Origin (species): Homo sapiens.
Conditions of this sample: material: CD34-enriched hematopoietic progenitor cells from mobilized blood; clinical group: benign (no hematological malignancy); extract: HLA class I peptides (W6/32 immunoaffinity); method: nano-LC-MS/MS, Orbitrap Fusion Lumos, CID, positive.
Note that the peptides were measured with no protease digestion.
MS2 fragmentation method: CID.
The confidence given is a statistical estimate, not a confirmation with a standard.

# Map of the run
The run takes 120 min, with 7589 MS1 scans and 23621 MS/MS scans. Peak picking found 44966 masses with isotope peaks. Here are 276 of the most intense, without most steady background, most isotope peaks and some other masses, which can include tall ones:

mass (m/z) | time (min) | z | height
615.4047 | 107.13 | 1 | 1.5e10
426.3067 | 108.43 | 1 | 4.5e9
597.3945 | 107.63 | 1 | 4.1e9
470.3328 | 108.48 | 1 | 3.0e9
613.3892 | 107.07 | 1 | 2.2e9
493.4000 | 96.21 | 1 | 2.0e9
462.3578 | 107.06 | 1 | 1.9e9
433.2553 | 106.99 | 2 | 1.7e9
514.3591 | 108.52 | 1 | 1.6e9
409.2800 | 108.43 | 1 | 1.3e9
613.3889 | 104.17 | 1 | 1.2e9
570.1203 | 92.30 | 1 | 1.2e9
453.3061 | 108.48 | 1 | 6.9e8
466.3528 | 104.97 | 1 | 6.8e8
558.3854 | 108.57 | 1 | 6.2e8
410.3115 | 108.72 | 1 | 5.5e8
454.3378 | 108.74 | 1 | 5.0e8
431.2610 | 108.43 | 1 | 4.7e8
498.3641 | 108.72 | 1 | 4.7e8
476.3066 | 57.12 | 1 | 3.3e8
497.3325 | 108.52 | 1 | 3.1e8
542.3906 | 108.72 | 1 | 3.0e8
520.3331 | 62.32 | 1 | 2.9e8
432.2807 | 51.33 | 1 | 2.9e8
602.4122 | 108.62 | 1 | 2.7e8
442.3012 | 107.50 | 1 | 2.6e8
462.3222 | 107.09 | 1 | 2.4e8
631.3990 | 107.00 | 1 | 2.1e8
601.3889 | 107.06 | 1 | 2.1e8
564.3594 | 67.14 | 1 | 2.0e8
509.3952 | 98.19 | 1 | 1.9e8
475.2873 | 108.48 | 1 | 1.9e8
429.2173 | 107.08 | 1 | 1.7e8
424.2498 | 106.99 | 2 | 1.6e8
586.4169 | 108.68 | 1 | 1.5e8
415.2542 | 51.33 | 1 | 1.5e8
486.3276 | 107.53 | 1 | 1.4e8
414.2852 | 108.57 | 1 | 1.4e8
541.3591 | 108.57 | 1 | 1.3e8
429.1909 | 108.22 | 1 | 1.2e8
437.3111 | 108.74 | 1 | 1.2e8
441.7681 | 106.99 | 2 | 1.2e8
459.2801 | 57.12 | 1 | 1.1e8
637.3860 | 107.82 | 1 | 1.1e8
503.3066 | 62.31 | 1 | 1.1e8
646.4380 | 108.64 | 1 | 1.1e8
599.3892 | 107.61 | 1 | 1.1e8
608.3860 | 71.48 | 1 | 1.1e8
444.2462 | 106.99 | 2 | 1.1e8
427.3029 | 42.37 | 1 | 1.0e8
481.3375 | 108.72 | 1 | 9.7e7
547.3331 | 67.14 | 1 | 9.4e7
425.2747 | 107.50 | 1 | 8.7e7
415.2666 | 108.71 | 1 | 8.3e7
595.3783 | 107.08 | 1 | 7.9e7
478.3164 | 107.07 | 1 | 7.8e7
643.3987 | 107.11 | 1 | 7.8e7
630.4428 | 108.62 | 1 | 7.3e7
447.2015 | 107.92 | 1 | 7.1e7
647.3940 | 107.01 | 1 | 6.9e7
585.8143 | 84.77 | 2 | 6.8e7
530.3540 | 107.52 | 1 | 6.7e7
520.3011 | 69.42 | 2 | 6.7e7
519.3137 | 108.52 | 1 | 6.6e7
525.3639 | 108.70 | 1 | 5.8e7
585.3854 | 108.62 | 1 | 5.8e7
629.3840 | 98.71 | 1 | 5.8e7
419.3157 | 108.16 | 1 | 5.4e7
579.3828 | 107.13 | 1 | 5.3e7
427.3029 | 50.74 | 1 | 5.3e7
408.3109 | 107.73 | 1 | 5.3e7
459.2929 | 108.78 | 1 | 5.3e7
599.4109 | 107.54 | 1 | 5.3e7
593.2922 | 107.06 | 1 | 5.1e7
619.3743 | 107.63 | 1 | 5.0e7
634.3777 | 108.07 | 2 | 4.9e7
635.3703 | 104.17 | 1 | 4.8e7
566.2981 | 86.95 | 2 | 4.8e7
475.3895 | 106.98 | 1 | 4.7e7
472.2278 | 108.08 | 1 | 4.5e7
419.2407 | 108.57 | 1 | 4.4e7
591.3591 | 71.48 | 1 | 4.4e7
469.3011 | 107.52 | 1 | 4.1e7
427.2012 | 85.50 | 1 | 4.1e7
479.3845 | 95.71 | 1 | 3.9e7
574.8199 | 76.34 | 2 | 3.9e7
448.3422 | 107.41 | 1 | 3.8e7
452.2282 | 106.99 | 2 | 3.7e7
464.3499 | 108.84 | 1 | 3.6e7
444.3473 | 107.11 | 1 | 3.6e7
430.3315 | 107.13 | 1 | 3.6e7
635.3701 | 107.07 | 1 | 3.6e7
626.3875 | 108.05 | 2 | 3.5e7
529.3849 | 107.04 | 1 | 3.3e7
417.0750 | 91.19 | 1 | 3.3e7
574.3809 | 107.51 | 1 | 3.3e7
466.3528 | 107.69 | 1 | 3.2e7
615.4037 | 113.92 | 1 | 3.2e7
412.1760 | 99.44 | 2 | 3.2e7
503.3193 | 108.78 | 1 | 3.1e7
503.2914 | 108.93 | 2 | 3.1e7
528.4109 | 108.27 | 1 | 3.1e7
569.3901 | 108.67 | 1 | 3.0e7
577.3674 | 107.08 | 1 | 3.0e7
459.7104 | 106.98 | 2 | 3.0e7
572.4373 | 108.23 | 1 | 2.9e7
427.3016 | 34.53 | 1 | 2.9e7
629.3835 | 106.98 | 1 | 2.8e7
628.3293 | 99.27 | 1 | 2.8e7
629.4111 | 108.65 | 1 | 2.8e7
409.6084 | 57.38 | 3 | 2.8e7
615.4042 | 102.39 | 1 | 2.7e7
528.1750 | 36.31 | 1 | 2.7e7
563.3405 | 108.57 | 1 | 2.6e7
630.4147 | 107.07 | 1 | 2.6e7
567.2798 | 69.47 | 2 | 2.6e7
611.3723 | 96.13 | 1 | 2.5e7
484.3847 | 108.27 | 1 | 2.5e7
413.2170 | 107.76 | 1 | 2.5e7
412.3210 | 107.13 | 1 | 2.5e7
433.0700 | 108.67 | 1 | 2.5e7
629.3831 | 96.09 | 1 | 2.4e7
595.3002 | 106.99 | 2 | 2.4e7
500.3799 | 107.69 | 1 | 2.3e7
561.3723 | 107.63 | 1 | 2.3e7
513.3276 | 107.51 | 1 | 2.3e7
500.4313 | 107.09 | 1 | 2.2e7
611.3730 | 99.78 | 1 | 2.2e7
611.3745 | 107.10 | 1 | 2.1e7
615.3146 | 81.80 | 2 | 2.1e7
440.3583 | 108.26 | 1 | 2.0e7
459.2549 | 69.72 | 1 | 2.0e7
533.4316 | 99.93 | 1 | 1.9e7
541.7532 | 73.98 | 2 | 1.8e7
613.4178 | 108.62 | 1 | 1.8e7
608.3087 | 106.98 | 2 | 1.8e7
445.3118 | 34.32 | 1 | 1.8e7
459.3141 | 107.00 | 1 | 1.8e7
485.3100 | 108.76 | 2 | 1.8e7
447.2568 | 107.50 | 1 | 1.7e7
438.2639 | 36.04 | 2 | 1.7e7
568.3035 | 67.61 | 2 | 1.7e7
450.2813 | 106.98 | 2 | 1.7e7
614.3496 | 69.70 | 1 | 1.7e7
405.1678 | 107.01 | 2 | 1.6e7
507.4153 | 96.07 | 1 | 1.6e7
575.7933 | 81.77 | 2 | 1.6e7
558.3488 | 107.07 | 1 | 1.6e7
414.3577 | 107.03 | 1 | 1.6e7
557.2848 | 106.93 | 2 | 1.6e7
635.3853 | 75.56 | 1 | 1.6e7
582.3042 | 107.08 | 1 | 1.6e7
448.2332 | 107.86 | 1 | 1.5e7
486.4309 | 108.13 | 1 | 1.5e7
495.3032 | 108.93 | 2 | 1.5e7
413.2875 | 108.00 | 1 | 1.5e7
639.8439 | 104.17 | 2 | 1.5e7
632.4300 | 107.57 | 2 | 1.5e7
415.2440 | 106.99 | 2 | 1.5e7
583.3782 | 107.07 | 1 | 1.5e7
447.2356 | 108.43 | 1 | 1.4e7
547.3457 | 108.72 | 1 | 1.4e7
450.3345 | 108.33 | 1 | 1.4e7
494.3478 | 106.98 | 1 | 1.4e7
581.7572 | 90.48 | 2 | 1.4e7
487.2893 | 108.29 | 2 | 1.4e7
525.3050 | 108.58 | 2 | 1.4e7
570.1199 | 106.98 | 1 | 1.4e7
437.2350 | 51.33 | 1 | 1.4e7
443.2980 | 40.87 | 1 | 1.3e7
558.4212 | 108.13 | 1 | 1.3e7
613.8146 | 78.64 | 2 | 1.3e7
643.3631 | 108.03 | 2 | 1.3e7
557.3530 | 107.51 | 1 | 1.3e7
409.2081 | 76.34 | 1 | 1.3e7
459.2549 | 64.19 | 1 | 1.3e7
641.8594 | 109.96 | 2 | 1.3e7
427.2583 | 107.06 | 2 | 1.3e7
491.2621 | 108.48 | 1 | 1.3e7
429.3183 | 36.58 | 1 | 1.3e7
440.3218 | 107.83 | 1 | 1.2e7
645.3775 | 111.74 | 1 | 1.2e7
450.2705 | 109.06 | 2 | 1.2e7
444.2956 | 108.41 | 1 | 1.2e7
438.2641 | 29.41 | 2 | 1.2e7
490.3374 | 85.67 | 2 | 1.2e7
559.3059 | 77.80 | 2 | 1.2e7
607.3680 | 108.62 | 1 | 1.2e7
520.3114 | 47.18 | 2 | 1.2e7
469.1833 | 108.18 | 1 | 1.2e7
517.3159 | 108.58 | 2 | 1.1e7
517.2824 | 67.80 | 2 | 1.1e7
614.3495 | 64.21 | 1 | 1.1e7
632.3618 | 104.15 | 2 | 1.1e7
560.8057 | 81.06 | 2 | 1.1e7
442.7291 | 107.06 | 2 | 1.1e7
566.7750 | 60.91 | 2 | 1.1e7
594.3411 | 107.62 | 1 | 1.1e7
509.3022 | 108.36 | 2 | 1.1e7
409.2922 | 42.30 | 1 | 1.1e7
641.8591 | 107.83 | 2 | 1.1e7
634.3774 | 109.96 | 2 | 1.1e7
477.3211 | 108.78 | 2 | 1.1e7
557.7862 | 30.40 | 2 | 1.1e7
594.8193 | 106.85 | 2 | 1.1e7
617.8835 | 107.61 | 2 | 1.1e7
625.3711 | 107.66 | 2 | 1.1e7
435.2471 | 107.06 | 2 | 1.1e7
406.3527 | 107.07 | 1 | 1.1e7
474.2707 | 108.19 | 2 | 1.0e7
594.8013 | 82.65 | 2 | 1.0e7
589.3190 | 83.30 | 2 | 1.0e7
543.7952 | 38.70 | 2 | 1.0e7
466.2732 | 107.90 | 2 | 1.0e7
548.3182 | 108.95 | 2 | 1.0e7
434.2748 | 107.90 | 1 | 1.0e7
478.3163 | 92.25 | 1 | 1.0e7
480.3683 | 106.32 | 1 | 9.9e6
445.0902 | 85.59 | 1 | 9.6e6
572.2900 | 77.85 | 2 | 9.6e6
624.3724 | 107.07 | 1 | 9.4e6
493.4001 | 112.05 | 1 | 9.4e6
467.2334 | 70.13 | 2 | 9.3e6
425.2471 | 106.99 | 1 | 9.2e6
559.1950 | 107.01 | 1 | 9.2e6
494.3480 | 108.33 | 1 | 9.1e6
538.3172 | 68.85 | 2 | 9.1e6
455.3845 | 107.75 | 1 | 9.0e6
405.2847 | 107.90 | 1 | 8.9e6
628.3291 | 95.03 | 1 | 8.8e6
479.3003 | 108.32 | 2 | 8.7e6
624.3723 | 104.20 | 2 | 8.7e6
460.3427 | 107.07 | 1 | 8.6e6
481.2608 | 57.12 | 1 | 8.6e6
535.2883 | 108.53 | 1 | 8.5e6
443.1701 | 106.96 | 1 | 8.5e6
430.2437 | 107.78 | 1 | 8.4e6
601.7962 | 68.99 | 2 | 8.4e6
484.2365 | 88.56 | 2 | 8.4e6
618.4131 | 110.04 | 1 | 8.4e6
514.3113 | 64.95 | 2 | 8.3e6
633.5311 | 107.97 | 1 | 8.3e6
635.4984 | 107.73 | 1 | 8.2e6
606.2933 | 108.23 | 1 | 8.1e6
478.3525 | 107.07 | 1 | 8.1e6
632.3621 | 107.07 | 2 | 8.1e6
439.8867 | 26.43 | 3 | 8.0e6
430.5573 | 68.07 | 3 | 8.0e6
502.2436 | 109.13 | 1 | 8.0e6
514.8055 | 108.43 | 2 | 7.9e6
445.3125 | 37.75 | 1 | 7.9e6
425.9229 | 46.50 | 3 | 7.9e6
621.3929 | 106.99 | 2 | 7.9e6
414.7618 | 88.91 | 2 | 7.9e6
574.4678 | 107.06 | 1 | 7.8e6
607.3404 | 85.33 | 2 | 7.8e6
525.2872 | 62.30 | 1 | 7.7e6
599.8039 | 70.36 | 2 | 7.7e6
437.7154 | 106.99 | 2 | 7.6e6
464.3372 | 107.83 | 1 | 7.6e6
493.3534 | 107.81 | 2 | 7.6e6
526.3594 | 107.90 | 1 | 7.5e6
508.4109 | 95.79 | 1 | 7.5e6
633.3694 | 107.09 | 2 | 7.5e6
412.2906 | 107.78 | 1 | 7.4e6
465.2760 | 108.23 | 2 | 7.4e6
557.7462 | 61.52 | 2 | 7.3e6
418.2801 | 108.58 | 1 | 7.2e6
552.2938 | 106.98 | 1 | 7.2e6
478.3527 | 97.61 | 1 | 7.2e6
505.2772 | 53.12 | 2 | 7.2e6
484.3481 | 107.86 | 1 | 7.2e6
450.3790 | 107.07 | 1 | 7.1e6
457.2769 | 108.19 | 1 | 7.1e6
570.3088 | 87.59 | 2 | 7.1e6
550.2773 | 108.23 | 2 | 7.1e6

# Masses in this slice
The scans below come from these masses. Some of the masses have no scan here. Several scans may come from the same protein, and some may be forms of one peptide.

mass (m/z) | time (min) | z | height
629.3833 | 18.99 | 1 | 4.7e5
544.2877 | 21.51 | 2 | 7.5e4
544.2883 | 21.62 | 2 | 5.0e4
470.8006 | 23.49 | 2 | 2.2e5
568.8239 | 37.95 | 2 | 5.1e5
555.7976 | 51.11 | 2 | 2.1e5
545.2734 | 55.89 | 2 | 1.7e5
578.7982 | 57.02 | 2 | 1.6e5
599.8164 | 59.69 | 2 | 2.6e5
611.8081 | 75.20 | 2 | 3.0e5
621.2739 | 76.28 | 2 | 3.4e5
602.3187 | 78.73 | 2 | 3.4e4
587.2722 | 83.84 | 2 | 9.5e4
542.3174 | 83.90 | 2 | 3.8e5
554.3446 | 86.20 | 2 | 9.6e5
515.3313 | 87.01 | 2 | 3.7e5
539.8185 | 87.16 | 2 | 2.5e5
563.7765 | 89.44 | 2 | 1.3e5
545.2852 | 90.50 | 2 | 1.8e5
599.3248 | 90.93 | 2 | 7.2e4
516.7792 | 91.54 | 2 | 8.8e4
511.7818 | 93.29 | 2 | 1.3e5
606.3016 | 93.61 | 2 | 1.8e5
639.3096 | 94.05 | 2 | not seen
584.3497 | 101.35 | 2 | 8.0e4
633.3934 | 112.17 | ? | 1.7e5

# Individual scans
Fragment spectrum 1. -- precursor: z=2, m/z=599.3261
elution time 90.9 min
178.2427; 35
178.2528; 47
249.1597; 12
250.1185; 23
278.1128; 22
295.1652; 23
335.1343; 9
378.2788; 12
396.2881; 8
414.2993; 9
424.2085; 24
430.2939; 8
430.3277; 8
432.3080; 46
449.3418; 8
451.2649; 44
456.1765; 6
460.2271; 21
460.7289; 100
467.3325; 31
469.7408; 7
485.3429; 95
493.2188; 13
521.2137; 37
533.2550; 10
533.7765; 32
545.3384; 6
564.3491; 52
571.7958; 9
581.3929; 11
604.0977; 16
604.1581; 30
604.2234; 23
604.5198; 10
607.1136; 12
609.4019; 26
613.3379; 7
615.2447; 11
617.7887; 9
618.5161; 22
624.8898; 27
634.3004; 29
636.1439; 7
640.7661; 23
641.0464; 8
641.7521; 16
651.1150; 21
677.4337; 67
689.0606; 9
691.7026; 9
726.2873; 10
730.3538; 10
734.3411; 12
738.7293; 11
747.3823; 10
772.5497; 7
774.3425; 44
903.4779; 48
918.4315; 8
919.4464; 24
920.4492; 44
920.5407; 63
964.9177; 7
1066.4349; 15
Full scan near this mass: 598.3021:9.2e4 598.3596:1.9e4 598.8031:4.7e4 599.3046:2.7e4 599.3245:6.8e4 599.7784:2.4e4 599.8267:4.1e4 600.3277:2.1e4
Sequence: NYGWIIRYL - 0.99
Assignments:
| m/z | ion |
|---|---|
| 295.1652 | y2 |
| 451.2649 | y3 |
| 564.3491 | y4 |
| 677.4337 | y5 |
| 920.5407 | y7 |
| 278.1128 | b2 |
| 335.1343 | b3 |
| 521.2137 | b4 |
| 634.3004 | b5 |
| 747.3823 | b6 |
| 903.4779 | b7 |
| 533.7765 | b8^2 |
| 730.3538 | b6-NH3 |
| 250.1185 | a2 |
| 493.2188 | a4 |

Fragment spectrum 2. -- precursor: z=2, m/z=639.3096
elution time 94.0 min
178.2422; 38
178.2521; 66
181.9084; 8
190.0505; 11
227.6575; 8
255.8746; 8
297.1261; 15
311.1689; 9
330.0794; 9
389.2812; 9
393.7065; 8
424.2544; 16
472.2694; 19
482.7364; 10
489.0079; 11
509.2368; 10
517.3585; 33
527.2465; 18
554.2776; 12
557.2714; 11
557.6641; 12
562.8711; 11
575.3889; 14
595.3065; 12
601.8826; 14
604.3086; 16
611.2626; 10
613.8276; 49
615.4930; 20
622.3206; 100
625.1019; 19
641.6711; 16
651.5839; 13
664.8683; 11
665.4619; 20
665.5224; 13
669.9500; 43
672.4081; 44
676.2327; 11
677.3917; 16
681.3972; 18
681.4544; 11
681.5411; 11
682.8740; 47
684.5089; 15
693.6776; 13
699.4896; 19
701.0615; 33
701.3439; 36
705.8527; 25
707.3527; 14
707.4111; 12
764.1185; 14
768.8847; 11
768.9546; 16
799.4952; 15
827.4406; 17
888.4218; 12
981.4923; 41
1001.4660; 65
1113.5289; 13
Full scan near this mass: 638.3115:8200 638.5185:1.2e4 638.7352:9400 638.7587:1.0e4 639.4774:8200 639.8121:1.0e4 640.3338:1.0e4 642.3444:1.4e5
Sequence: IYNWFTRMF - 0.90
Assignments:
| m/z | ion |
|---|---|
| 297.1261 | y2 |
| 554.2776 | y4 |
| 701.3439 | y5 |
| 1001.4660 | y7 |
| 981.4923 | b7 |
| 482.7364 | b7-NH3^2 |

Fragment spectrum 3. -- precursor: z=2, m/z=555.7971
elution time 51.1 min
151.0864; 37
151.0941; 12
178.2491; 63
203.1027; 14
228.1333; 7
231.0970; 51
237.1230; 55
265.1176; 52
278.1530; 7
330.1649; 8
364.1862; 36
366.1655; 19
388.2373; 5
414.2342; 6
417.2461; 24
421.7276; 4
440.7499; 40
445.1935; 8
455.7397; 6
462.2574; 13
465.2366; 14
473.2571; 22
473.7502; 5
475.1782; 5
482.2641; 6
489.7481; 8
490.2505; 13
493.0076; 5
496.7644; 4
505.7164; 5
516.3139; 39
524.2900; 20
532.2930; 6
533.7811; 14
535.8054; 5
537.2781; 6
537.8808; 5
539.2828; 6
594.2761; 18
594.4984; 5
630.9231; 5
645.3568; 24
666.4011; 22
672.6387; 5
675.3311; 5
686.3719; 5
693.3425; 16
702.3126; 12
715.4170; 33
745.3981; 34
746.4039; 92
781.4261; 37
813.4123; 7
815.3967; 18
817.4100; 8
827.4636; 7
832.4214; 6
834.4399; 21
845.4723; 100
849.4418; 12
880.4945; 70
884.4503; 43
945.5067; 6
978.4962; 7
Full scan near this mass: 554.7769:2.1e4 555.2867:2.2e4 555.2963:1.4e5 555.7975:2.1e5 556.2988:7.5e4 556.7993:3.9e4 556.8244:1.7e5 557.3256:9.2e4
Sequence: TEVDIKMKF - 0.99
Assignments:
| m/z | ion |
|---|---|
| 666.4011 | y5 |
| 781.4261 | y6 |
| 880.4945 | y7 |
| 440.7499 | y7^2 |
| 231.0970 | b2 |
| 330.1649 | b3 |
| 445.1935 | b4 |
| 686.3719 | b6 |
| 817.4100 | b7 |
| 945.5067 | b8 |
| 473.2571 | b8^2 |
| 203.1027 | a2 |
| 388.2373 | int(KMK) |

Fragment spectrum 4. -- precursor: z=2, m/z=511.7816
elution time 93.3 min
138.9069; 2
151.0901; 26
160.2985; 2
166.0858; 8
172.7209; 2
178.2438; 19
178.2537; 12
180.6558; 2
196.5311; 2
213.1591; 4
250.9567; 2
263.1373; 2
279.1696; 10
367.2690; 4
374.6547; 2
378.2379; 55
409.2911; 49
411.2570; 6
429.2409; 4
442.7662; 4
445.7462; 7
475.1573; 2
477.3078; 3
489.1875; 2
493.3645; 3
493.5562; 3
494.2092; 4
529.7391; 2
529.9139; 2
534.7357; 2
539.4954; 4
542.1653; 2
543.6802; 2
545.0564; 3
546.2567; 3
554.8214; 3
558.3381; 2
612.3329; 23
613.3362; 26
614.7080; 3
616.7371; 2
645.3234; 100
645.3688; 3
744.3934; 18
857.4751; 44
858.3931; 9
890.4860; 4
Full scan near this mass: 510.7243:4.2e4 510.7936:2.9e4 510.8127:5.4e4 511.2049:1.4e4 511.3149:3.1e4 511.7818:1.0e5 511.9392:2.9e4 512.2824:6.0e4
Sequence: VYPADVVLF - 0.99
Assignments:
| m/z | ion |
|---|---|
| 166.0858 | y1 |
| 279.1696 | y2 |
| 378.2379 | y3 |
| 477.3078 | y4 |
| 263.1373 | b2 |
| 546.2567 | b5 |
| 645.3234 | b6 |
| 744.3934 | b7 |
| 857.4751 | b8 |
| 213.1591 | int(VL) |

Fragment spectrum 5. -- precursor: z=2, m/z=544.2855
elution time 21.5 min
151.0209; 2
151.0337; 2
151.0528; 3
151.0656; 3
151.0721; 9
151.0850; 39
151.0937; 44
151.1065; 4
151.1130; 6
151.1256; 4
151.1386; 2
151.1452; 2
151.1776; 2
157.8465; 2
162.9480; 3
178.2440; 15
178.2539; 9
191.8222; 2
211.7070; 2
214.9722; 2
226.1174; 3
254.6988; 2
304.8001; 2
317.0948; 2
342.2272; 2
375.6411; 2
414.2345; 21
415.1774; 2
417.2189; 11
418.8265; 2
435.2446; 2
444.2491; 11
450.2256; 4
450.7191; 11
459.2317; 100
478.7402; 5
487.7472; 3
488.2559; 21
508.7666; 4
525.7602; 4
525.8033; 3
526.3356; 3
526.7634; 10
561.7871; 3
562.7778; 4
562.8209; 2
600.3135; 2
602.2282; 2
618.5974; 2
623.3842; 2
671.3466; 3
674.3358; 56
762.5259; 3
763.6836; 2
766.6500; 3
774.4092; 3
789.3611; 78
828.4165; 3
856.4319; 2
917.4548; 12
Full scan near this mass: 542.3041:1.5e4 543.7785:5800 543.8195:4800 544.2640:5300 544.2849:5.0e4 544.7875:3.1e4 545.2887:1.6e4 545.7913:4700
Sequence: AVKDWANQR - 0.99
Assignments:
| m/z | ion |
|---|---|
| 417.2189 | y3 |
| 488.2559 | y4 |
| 674.3358 | y5 |
| 789.3611 | y6 |
| 917.4548 | y7 |
| 459.2317 | y7^2 |
| 508.7666 | y8^2 |
| 414.2345 | b4 |
| 600.3135 | b5 |
| 671.3466 | b6 |
| 450.2256 | y7-H2O^2 |
| 450.7191 | y7-NH3^2 |

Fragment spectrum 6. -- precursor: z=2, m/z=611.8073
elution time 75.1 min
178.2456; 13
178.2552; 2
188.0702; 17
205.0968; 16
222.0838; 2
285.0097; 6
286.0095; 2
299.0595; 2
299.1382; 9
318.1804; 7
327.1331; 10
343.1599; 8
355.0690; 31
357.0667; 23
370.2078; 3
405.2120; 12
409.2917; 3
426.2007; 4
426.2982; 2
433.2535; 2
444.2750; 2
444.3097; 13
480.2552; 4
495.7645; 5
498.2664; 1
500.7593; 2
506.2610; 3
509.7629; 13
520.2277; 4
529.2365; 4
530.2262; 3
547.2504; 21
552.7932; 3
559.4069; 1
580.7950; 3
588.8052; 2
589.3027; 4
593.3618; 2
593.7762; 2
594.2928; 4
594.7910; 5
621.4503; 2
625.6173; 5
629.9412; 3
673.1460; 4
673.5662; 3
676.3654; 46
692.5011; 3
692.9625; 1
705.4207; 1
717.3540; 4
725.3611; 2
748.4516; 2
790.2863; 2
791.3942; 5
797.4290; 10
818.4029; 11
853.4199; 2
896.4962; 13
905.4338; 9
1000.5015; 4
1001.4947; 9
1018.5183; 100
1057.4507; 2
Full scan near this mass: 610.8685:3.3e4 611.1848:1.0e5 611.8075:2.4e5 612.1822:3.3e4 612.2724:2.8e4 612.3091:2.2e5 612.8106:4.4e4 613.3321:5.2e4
Sequence: KEFTGIDNLW - 0.99
Assignments:
| m/z | ion |
|---|---|
| 205.0968 | y1 |
| 318.1804 | y2 |
| 547.2504 | y4 |
| 717.3540 | y6 |
| 818.4029 | y7 |
| 405.2120 | b3 |
| 506.2610 | b4 |
| 676.3654 | b6 |
| 791.3942 | b7 |
| 905.4338 | b8 |
| 1018.5183 | b9 |
| 509.7629 | b9^2 |
| 529.2365 | y4-H2O |
| 530.2262 | y4-NH3 |
| 1000.5015 | b9-H2O |
| 1001.4947 | b9-NH3 |
| 500.7593 | b9-H2O^2 |
| 343.1599 | int(IDN) |
Probably mixed in: YYVWLQHTL [z=2] - b2 327.1331, y3 370.2078, b3 426.2007, y4 498.2664, b5 725.3611, y6 797.4290, b6 853.4199, y7 896.4962

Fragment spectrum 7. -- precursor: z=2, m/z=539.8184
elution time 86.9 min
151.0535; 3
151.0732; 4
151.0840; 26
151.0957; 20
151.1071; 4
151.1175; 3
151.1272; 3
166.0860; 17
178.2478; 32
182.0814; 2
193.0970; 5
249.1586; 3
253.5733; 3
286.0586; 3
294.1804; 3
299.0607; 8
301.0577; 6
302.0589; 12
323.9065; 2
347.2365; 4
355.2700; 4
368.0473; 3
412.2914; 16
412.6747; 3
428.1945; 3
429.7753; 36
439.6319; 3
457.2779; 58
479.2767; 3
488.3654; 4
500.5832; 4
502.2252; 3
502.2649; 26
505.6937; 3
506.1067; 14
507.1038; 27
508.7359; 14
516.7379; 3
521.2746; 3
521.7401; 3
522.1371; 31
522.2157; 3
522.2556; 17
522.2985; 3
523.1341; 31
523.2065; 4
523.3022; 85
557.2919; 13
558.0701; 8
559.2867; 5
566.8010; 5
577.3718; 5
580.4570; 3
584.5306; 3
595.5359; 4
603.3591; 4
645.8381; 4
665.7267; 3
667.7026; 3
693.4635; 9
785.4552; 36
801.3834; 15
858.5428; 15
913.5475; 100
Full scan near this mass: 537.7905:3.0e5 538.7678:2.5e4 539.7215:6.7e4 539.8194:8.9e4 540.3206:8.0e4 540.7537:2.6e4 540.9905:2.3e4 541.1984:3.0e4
Sequence: GYPALGLLKF - 0.99
Assignments:
| m/z | ion |
|---|---|
| 166.0860 | y1 |
| 294.1804 | y2 |
| 577.3718 | y5 |
| 858.5428 | y8 |
| 429.7753 | y8^2 |
| 502.2649 | b5 |
| 559.2867 | b6 |
| 785.4552 | b8 |
| 913.5475 | b9 |
| 457.2779 | b9^2 |
| 193.0970 | a2 |
| 355.2700 | int(LLK) |
| 412.2914 | int(GLLK) |

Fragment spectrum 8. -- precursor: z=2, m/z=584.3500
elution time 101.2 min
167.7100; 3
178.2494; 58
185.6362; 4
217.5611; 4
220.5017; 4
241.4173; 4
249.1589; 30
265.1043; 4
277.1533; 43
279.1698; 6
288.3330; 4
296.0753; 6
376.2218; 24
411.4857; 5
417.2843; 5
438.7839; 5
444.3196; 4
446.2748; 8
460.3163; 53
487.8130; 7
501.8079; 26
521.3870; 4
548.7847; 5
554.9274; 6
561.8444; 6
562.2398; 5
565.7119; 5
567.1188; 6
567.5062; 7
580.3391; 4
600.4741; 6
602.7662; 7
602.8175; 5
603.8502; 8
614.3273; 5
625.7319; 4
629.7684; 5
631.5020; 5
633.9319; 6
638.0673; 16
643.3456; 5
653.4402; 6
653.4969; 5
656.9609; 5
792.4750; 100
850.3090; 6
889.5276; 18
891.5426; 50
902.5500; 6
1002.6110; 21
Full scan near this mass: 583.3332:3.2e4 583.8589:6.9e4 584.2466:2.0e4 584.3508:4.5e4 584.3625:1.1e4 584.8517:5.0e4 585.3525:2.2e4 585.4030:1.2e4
Sequence: LYVPRFLLF - 0.99
Assignments:
| m/z | ion |
|---|---|
| 279.1698 | y2 |
| 792.4750 | y6 |
| 891.5426 | y7 |
| 446.2748 | y7^2 |
| 277.1533 | b2 |
| 376.2218 | b3 |
| 889.5276 | b7 |
| 1002.6110 | b8 |
| 501.8079 | b8^2 |
| 249.1589 | a2 |

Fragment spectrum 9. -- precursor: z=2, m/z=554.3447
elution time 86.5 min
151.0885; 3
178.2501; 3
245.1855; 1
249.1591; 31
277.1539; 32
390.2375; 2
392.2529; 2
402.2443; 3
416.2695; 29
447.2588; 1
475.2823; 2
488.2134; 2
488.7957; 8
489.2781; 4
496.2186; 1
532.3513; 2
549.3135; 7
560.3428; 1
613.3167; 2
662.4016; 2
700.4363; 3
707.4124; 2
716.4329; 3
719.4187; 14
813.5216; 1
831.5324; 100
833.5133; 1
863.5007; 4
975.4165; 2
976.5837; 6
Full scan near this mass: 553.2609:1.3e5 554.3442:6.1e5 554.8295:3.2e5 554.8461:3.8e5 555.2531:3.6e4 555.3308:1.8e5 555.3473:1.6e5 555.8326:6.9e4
Sequence: LYPKTLFLL - 0.99
Assignments:
| m/z | ion |
|---|---|
| 245.1855 | y2 |
| 392.2529 | y3 |
| 831.5324 | y7 |
| 416.2695 | y7^2 |
| 277.1539 | b2 |
| 716.4329 | b6 |
| 863.5007 | b7 |
| 976.5837 | b8 |
| 488.7957 | b8^2 |
| 813.5216 | y7-H2O |
| 249.1591 | a2 |
| 700.4363 | int(PKTLFL) |
Probably mixed in: LYLGLFNRL [z=2] - b3 390.2375, y3 402.2443, b4 447.2588, y4 549.3135, b5 560.3428, y5 662.4016, b6 707.4124, y6 719.4187

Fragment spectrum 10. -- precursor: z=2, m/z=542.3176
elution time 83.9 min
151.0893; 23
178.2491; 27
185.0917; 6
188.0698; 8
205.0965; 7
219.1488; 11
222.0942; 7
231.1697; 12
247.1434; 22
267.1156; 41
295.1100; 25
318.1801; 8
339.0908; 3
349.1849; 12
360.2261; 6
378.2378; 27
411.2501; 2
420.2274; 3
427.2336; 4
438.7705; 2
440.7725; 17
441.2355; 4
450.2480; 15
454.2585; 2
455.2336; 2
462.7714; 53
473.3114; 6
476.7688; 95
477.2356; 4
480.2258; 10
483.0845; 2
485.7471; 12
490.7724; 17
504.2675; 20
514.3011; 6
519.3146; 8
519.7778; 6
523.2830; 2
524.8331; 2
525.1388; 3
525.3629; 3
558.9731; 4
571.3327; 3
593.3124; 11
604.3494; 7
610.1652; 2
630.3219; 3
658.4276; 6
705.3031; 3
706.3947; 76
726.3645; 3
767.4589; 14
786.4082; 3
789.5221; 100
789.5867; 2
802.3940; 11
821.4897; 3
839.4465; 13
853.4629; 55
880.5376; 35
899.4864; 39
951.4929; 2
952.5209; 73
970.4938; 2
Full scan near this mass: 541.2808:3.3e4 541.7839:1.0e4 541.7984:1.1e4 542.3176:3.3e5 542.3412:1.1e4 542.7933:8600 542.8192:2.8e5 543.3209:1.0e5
Sequence: MYGKIIFVL - 0.99
Assignments:
| m/z | ion |
|---|---|
| 231.1697 | y2 |
| 378.2378 | y3 |
| 789.5221 | y7 |
| 295.1100 | b2 |
| 480.2258 | b4 |
| 593.3124 | b5 |
| 706.3947 | b6 |
| 853.4629 | b7 |
| 427.2336 | b7^2 |
| 476.7688 | b8^2 |
| 360.2261 | y3-H2O |
| 473.3114 | y4-H2O |
| 267.1156 | a2 |
| 219.1488 | int(FV-CO) |
| 247.1434 | int(FV) |
| 349.1849 | int(YGK) |

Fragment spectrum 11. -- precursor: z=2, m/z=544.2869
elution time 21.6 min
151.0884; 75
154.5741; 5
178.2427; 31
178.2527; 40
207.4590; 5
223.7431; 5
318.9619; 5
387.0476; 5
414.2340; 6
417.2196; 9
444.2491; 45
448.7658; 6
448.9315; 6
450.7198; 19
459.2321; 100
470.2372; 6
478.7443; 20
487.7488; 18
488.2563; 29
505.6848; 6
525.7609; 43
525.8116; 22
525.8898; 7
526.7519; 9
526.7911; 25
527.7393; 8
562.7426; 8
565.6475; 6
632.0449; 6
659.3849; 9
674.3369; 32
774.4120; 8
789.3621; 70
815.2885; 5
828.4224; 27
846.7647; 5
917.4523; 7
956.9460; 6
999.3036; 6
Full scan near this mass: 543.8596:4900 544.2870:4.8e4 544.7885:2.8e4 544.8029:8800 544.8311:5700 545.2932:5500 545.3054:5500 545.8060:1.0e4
The same precursor as scan 5 and at about the same time. Recurring here: scan 5's b4, y3, y4, y5, y6, y7 and y7^2.
Sequence: AVKDWANQR - 0.99
Assignments:
| m/z | ion |
|---|---|
| 417.2196 | y3 |
| 488.2563 | y4 |
| 674.3369 | y5 |
| 789.3621 | y6 |
| 917.4523 | y7 |
| 459.2321 | y7^2 |
| 414.2340 | b4 |
| 450.7198 | y7-NH3^2 |

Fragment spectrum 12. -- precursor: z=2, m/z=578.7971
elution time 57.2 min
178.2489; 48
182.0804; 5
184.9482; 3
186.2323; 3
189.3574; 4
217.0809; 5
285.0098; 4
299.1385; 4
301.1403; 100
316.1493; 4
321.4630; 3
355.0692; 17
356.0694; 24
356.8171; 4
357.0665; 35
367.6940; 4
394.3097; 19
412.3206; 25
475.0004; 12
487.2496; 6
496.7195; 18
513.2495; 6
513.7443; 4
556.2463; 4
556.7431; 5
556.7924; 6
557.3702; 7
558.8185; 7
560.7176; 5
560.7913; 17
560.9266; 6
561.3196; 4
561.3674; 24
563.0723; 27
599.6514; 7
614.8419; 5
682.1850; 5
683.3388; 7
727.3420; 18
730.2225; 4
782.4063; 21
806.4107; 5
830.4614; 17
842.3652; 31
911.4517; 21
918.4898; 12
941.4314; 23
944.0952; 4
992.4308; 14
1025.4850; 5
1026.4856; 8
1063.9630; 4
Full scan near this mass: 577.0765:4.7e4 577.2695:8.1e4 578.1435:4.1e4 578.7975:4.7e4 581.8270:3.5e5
Sequence: YYKDIVENI - 0.90
Assignments:
| m/z | ion |
|---|---|
| 830.4614 | y7 |
| 683.3388 | b5 |
| 782.4063 | b6 |
| 911.4517 | b7 |
| 1025.4850 | b8 |
| 513.2495 | b8^2 |
| 299.1385 | a2 |
Probably mixed in: SEVDFEERF [z=2] - b2 217.0809, b3 316.1493, y5 727.3420, y6 842.3652, y7 941.4314, b8 992.4308

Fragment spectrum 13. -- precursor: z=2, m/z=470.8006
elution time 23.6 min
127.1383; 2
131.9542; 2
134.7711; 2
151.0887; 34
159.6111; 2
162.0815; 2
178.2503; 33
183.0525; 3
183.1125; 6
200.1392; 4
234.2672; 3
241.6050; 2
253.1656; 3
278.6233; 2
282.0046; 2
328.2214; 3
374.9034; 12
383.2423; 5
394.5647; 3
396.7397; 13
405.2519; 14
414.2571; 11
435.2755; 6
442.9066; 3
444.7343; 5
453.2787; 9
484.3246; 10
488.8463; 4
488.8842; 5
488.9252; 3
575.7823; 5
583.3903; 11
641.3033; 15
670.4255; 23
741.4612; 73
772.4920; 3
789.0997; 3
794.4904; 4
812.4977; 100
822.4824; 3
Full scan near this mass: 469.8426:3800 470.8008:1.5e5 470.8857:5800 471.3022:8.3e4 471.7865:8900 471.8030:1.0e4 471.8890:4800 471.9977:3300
Sequence: KAASVRPVL - 0.99
Assignments:
| m/z | ion |
|---|---|
| 328.2214 | y3 |
| 484.3246 | y4 |
| 583.3903 | y5 |
| 670.4255 | y6 |
| 741.4612 | y7 |
| 812.4977 | y8 |
| 200.1392 | b2 |
| 405.2519 | b8^2 |
| 794.4904 | y8-H2O |
| 183.1125 | b2-NH3 |
| 253.1656 | b3-H2O |
| 396.7397 | b8-NH3^2 |

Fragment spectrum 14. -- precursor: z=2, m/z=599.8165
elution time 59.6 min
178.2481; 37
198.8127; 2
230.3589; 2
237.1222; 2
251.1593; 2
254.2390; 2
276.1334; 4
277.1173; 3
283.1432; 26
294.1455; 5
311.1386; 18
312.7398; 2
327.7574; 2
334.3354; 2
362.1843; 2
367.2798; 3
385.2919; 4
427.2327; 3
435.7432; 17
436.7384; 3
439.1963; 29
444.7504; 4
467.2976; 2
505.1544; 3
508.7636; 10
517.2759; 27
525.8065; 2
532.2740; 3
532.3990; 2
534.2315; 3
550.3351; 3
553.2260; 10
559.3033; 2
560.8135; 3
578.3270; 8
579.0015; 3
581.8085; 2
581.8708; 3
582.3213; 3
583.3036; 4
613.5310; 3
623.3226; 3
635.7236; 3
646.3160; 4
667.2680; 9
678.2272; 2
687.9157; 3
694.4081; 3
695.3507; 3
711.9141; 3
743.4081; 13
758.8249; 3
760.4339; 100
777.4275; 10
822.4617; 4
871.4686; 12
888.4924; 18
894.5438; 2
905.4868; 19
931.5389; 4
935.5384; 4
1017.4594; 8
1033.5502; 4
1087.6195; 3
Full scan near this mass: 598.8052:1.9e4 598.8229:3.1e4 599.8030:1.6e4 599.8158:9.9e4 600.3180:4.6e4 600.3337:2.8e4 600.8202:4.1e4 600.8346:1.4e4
Sequence: FYQPKIQQF - 0.99
Assignments:
| m/z | ion |
|---|---|
| 294.1455 | y2 |
| 760.4339 | y6 |
| 888.4924 | y7 |
| 444.7504 | y7^2 |
| 311.1386 | b2 |
| 439.1963 | b3 |
| 777.4275 | b6 |
| 905.4868 | b7 |
| 1033.5502 | b8 |
| 517.2759 | b8^2 |
| 276.1334 | y2-H2O |
| 277.1173 | y2-NH3 |
| 743.4081 | y6-NH3 |
| 871.4686 | y7-NH3 |
| 508.7636 | b8-NH3^2 |
| 283.1432 | a2 |
| 467.2976 | int(QPKI) |

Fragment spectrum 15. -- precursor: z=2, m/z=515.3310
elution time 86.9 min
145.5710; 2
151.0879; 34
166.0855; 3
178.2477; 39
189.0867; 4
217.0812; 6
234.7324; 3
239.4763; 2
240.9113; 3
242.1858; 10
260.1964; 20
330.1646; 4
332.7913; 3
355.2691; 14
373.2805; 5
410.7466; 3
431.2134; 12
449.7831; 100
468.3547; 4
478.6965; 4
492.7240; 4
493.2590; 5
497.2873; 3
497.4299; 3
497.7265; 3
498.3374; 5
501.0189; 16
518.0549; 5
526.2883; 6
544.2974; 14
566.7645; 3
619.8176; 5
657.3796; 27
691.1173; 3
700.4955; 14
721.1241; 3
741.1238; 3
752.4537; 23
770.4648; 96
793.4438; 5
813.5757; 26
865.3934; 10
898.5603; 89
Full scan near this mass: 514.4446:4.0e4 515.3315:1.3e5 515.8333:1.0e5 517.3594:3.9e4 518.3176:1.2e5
Sequence: SELTLLLKI - 0.99
Assignments:
| m/z | ion |
|---|---|
| 260.1964 | y2 |
| 373.2805 | y3 |
| 700.4955 | y6 |
| 813.5757 | y7 |
| 217.0812 | b2 |
| 330.1646 | b3 |
| 431.2134 | b4 |
| 544.2974 | b5 |
| 657.3796 | b6 |
| 770.4648 | b7 |
| 898.5603 | b8 |
| 449.7831 | b8^2 |
| 242.1858 | y2-H2O |
| 355.2691 | y3-H2O |
| 468.3547 | y4-H2O |
| 526.2883 | b5-H2O |
| 752.4537 | b7-H2O |
| 189.0867 | a2 |

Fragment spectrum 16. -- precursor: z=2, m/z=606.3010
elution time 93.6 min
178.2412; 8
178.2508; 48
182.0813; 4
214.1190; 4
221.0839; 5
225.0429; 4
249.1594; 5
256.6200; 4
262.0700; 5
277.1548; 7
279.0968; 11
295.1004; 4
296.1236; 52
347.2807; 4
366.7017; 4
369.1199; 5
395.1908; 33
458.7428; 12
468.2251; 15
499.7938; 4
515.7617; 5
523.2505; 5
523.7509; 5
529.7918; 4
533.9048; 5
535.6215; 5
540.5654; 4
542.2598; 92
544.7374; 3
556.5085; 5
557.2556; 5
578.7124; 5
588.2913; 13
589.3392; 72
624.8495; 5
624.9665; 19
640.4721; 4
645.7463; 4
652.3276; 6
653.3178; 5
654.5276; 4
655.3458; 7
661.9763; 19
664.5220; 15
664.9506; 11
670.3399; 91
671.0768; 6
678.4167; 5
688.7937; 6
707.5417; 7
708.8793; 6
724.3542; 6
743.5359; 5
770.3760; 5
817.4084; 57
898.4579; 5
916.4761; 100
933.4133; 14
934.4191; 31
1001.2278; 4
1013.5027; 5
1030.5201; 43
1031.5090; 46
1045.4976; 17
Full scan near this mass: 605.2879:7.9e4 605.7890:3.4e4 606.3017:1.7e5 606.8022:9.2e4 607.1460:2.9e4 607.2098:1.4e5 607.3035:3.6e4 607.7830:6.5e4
Sequence: QELADLFVNY - 0.99
Assignments:
| m/z | ion |
|---|---|
| 182.0813 | y1 |
| 296.1236 | y2 |
| 395.1908 | y3 |
| 542.2598 | y4 |
| 655.3458 | y5 |
| 770.3760 | y6 |
| 557.2556 | b5 |
| 670.3399 | b6 |
| 817.4084 | b7 |
| 916.4761 | b8 |
| 1030.5201 | b9 |
| 279.0968 | y2-NH3 |
| 652.3276 | b6-H2O |
| 653.3178 | b6-NH3 |
| 898.4579 | b8-H2O |
| 214.1190 | int(VN) |

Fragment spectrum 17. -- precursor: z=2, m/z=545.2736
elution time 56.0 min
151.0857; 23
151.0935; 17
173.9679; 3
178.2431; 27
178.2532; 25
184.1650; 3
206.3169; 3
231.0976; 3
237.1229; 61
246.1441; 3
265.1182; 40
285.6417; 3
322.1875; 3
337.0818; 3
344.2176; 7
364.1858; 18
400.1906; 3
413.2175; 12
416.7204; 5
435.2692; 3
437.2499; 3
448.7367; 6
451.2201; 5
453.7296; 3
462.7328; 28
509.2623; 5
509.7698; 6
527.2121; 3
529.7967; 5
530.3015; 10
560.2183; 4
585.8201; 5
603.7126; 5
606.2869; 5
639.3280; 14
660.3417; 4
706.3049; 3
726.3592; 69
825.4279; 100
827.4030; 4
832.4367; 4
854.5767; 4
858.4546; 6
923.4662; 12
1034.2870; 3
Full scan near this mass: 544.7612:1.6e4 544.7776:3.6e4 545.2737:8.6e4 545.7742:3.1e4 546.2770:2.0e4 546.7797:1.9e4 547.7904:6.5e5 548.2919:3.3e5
Sequence: TYVSGM[+15.9949]LRF - 0.99
Assignments:
| m/z | ion |
|---|---|
| 322.1875 | y2 |
| 435.2692 | y3 |
| 639.3280 | y5 |
| 726.3592 | y6 |
| 825.4279 | y7 |
| 413.2175 | y7^2 |
| 265.1182 | b2 |
| 364.1858 | b3 |
| 451.2201 | b4 |
| 462.7328 | b8^2 |
| 453.7296 | b8-H2O^2 |
| 237.1229 | a2 |

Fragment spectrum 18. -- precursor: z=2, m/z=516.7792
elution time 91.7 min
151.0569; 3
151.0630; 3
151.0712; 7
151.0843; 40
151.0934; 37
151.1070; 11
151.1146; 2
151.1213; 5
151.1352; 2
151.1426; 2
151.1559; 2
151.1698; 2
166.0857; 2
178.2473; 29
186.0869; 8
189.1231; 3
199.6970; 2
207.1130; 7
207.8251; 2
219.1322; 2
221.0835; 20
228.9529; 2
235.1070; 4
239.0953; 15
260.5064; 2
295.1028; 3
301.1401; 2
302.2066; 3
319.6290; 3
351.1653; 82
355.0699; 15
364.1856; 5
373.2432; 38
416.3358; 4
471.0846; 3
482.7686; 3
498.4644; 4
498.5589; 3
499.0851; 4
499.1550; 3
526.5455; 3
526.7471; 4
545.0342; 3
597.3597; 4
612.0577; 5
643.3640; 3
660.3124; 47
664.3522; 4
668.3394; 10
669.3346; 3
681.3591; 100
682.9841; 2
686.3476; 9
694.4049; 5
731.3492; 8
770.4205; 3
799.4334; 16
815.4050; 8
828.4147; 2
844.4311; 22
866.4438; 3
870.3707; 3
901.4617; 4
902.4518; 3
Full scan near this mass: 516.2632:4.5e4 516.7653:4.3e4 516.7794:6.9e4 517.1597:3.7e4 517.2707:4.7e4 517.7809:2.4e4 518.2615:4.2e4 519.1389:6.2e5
Sequence: VYPNWAIGL - 0.99
Assignments:
| m/z | ion |
|---|---|
| 189.1231 | y2 |
| 302.2066 | y3 |
| 373.2432 | y4 |
| 770.4205 | y7 |
| 660.3124 | b5 |
| 731.3492 | b6 |
| 844.4311 | b7 |
| 901.4617 | b8 |
Probably mixed in: VYTFGLGQF [z=2] - y1 166.0857, y3 351.1653, b3 364.1856, y6 668.3394, b6 681.3591, b8 866.4438

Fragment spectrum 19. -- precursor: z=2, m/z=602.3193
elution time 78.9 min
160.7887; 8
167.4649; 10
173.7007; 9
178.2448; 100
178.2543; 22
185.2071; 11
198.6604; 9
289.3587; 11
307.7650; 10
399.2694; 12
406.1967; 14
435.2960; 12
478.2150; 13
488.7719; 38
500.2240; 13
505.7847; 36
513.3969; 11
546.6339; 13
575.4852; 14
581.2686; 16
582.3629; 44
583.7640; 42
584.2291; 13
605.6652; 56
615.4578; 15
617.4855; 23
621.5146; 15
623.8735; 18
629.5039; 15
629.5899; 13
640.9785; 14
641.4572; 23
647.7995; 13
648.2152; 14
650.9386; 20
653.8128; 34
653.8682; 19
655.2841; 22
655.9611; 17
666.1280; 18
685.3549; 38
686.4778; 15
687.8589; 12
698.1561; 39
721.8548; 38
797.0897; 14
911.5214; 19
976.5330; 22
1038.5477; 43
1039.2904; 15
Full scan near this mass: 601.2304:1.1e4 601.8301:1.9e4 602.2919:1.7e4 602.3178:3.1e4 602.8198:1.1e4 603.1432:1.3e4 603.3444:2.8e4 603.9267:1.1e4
Sequence: YELLYEKVF - 0.90
Assignments:
| m/z | ion |
|---|---|
| 685.3549 | y5 |
| 911.5214 | y7 |
| 406.1967 | b3 |
| 1038.5477 | b8 |

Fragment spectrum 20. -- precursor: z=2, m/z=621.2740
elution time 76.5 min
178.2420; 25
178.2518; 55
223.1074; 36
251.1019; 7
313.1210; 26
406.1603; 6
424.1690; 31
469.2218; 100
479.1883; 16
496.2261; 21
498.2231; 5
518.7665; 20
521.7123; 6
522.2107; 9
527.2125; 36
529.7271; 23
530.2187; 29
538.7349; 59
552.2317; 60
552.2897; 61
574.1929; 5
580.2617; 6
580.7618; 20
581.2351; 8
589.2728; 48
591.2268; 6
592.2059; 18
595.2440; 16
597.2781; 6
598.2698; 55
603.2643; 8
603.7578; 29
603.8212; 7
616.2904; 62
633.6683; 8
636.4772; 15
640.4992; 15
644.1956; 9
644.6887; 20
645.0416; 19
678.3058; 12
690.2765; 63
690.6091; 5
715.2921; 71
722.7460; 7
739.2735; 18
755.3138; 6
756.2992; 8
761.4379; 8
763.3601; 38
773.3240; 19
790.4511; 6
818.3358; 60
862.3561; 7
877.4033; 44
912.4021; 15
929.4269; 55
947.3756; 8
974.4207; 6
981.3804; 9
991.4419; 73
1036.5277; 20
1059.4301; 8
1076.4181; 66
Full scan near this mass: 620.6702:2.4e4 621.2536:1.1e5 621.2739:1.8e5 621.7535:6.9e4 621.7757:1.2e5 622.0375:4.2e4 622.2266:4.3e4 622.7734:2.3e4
Sequence: SYNNFFRM[+15.9949]F - 0.99
Assignments:
| m/z | ion |
|---|---|
| 313.1210 | y2 |
| 469.2218 | y3 |
| 616.2904 | y4 |
| 763.3601 | y5 |
| 877.4033 | y6 |
| 991.4419 | y7 |
| 496.2261 | y7^2 |
| 251.1019 | b2 |
| 479.1883 | b4 |
| 773.3240 | b6 |
| 929.4269 | b7 |
| 538.7349 | b8^2 |
| 552.2897 | y4-CH4SO |
| 974.4207 | y7-NH3 |
| 755.3138 | b6-H2O |
| 756.2992 | b6-NH3 |
| 912.4021 | b7-NH3 |
| 1059.4301 | b8-NH3 |
| 529.7271 | b8-H2O^2 |
| 530.2187 | b8-NH3^2 |
| 223.1074 | a2 |
| 589.2728 | precursor-CH4SO^2 |

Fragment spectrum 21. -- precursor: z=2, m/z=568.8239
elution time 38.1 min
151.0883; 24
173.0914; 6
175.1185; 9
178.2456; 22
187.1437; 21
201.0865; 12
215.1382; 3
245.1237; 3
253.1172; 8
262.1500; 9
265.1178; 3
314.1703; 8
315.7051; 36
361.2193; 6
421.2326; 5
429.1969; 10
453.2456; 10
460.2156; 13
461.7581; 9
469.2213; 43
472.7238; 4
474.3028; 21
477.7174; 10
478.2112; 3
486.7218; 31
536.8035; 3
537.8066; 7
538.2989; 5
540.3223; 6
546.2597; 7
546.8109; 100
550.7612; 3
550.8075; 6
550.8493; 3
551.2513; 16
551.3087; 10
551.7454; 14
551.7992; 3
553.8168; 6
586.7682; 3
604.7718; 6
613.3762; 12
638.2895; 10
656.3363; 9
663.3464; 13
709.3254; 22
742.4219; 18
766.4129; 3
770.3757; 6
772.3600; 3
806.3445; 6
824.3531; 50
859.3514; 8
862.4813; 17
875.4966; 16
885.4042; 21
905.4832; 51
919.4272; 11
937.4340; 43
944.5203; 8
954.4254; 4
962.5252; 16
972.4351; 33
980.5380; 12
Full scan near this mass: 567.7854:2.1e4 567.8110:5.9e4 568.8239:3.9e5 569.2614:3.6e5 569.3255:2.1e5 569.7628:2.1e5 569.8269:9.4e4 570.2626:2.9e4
Sequence: TLYERIVSR - 0.99
Assignments:
| m/z | ion |
|---|---|
| 175.1185 | y1 |
| 262.1500 | y2 |
| 361.2193 | y3 |
| 474.3028 | y4 |
| 315.7051 | y5^2 |
| 461.7581 | y7^2 |
| 215.1382 | b2 |
| 663.3464 | b5 |
| 875.4966 | b7 |
| 962.5252 | b8 |
| 245.1237 | y2-NH3 |
| 613.3762 | y5-NH3 |
| 742.4219 | y6-NH3 |
| 905.4832 | y7-NH3 |
| 453.2456 | y7-NH3^2 |
| 944.5203 | b8-H2O |
| 187.1437 | a2 |
Probably mixed in: AEIDARNDSF [z=2] - b2 201.0865, y2 253.1172, b3 314.1703, b4 429.1969, y5 638.2895, b6 656.3363, y6 709.3254, b7 770.3757, y7 824.3531, b8 885.4042, y8 937.4340, b9 972.4351

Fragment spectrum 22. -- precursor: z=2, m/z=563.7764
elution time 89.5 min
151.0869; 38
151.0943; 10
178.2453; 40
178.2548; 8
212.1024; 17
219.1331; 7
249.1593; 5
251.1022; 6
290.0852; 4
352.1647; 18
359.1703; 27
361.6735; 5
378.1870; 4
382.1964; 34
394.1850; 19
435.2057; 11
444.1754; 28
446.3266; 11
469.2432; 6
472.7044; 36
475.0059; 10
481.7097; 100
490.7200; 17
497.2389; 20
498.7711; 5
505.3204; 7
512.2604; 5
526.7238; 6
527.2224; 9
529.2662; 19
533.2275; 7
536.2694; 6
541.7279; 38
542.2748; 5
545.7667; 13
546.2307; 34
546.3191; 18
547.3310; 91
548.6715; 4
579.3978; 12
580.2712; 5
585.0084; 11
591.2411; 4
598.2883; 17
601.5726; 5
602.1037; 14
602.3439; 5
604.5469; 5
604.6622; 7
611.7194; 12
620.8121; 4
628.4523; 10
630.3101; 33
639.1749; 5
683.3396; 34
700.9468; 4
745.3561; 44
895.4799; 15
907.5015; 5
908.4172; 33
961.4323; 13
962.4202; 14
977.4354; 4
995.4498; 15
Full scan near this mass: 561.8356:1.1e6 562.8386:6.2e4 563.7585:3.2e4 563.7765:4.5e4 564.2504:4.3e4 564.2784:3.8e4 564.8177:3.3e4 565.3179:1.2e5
Sequence: IYGYTFYSI - 0.99
Assignments:
| m/z | ion |
|---|---|
| 219.1331 | y2 |
| 382.1964 | y3 |
| 529.2662 | y4 |
| 630.3101 | y5 |
| 497.2389 | b4 |
| 598.2883 | b5 |
| 745.3561 | b6 |
| 908.4172 | b7 |
| 995.4498 | b8 |
| 580.2712 | b5-H2O |
| 977.4354 | b8-H2O |
| 249.1593 | a2 |
| 469.2432 | a4 |
Probably mixed in: IYSTAFDYF [z=2] - y3 444.1754, b5 536.2694, y4 591.2411, b6 683.3396, b8 961.4323

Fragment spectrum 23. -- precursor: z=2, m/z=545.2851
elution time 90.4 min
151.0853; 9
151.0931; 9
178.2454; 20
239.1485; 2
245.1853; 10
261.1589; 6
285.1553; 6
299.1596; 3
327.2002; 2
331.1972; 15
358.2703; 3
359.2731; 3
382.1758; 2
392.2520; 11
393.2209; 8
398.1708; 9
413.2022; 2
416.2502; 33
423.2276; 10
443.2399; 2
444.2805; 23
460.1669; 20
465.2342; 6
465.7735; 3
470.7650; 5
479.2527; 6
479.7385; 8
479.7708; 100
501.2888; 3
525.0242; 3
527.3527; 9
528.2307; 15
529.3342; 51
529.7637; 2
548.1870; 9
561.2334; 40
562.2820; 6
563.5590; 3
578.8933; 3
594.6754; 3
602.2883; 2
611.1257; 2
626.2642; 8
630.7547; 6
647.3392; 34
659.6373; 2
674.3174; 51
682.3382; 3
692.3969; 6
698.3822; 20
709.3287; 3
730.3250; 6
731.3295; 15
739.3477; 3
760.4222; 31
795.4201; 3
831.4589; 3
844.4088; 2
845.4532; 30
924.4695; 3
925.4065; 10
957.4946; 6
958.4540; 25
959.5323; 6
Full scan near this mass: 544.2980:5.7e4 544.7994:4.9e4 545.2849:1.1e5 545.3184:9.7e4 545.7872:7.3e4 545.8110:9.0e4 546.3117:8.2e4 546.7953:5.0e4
Sequence: YYAYIGNIL - 0.99
Assignments:
| m/z | ion |
|---|---|
| 245.1853 | y2 |
| 416.2502 | y4 |
| 529.3342 | y5 |
| 692.3969 | y6 |
| 398.1708 | b3 |
| 561.2334 | b4 |
| 674.3174 | b5 |
| 285.1553 | int(IGN) |

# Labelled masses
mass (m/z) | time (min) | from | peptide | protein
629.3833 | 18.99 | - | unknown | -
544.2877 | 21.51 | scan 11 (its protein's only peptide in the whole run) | AVKDWANQR | COIL (rests on one peptide)
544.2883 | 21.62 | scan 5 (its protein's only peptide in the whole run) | AVKDWANQR | COIL (rests on one peptide)
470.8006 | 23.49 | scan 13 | KAASVRPVL | VPS16
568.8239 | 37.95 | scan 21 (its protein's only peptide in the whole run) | TLYERIVSR | DNPH1 (rests on one peptide)
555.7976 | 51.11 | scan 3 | TEVDIKMKF | SAMD9L
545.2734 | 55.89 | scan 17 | TYVSGM[+15.9949]LRF | CHPT1
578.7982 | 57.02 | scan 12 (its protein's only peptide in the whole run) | YYKDIVENI | TMPO (rests on one peptide)
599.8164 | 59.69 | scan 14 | FYQPKIQQF | FANCI
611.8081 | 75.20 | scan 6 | KEFTGIDNLW | MDN1
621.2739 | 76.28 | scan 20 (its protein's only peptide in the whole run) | SYNNFFRM[+15.9949]F | PPP2R2A (or a close relative) (rests on one peptide)
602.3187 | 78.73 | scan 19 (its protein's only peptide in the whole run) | YELLYEKVF | OTUD4 (rests on one peptide)
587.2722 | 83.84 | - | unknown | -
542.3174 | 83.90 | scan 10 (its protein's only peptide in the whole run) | MYGKIIFVL | GYPB (or a close relative) (rests on one peptide)
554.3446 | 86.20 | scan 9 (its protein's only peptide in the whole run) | LYPKTLFLL | PPP3CA (rests on one peptide)
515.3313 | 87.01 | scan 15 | SELTLLLKI | BZW1
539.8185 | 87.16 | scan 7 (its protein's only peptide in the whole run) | GYPALGLLKF | TM2D1 (rests on one peptide)
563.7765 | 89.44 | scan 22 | IYGYTFYSI | COA3
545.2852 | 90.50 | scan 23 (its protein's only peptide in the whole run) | YYAYIGNIL | CYYR1 (rests on one peptide)
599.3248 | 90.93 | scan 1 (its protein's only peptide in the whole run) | NYGWIIRYL | MT-CYB (rests on one peptide)
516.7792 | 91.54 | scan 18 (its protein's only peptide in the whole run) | VYPNWAIGL | SLC6A6 (rests on one peptide)
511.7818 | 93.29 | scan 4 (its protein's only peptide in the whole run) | VYPADVVLF | UCK1 (or a close relative) (rests on one peptide)
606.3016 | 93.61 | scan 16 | QELADLFVNY | GARS1
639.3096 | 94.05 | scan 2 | IYNWFTRMF | FOXP1 (or a close relative)
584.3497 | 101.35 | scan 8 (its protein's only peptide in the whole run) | LYVPRFLLF | GLB1L (rests on one peptide)
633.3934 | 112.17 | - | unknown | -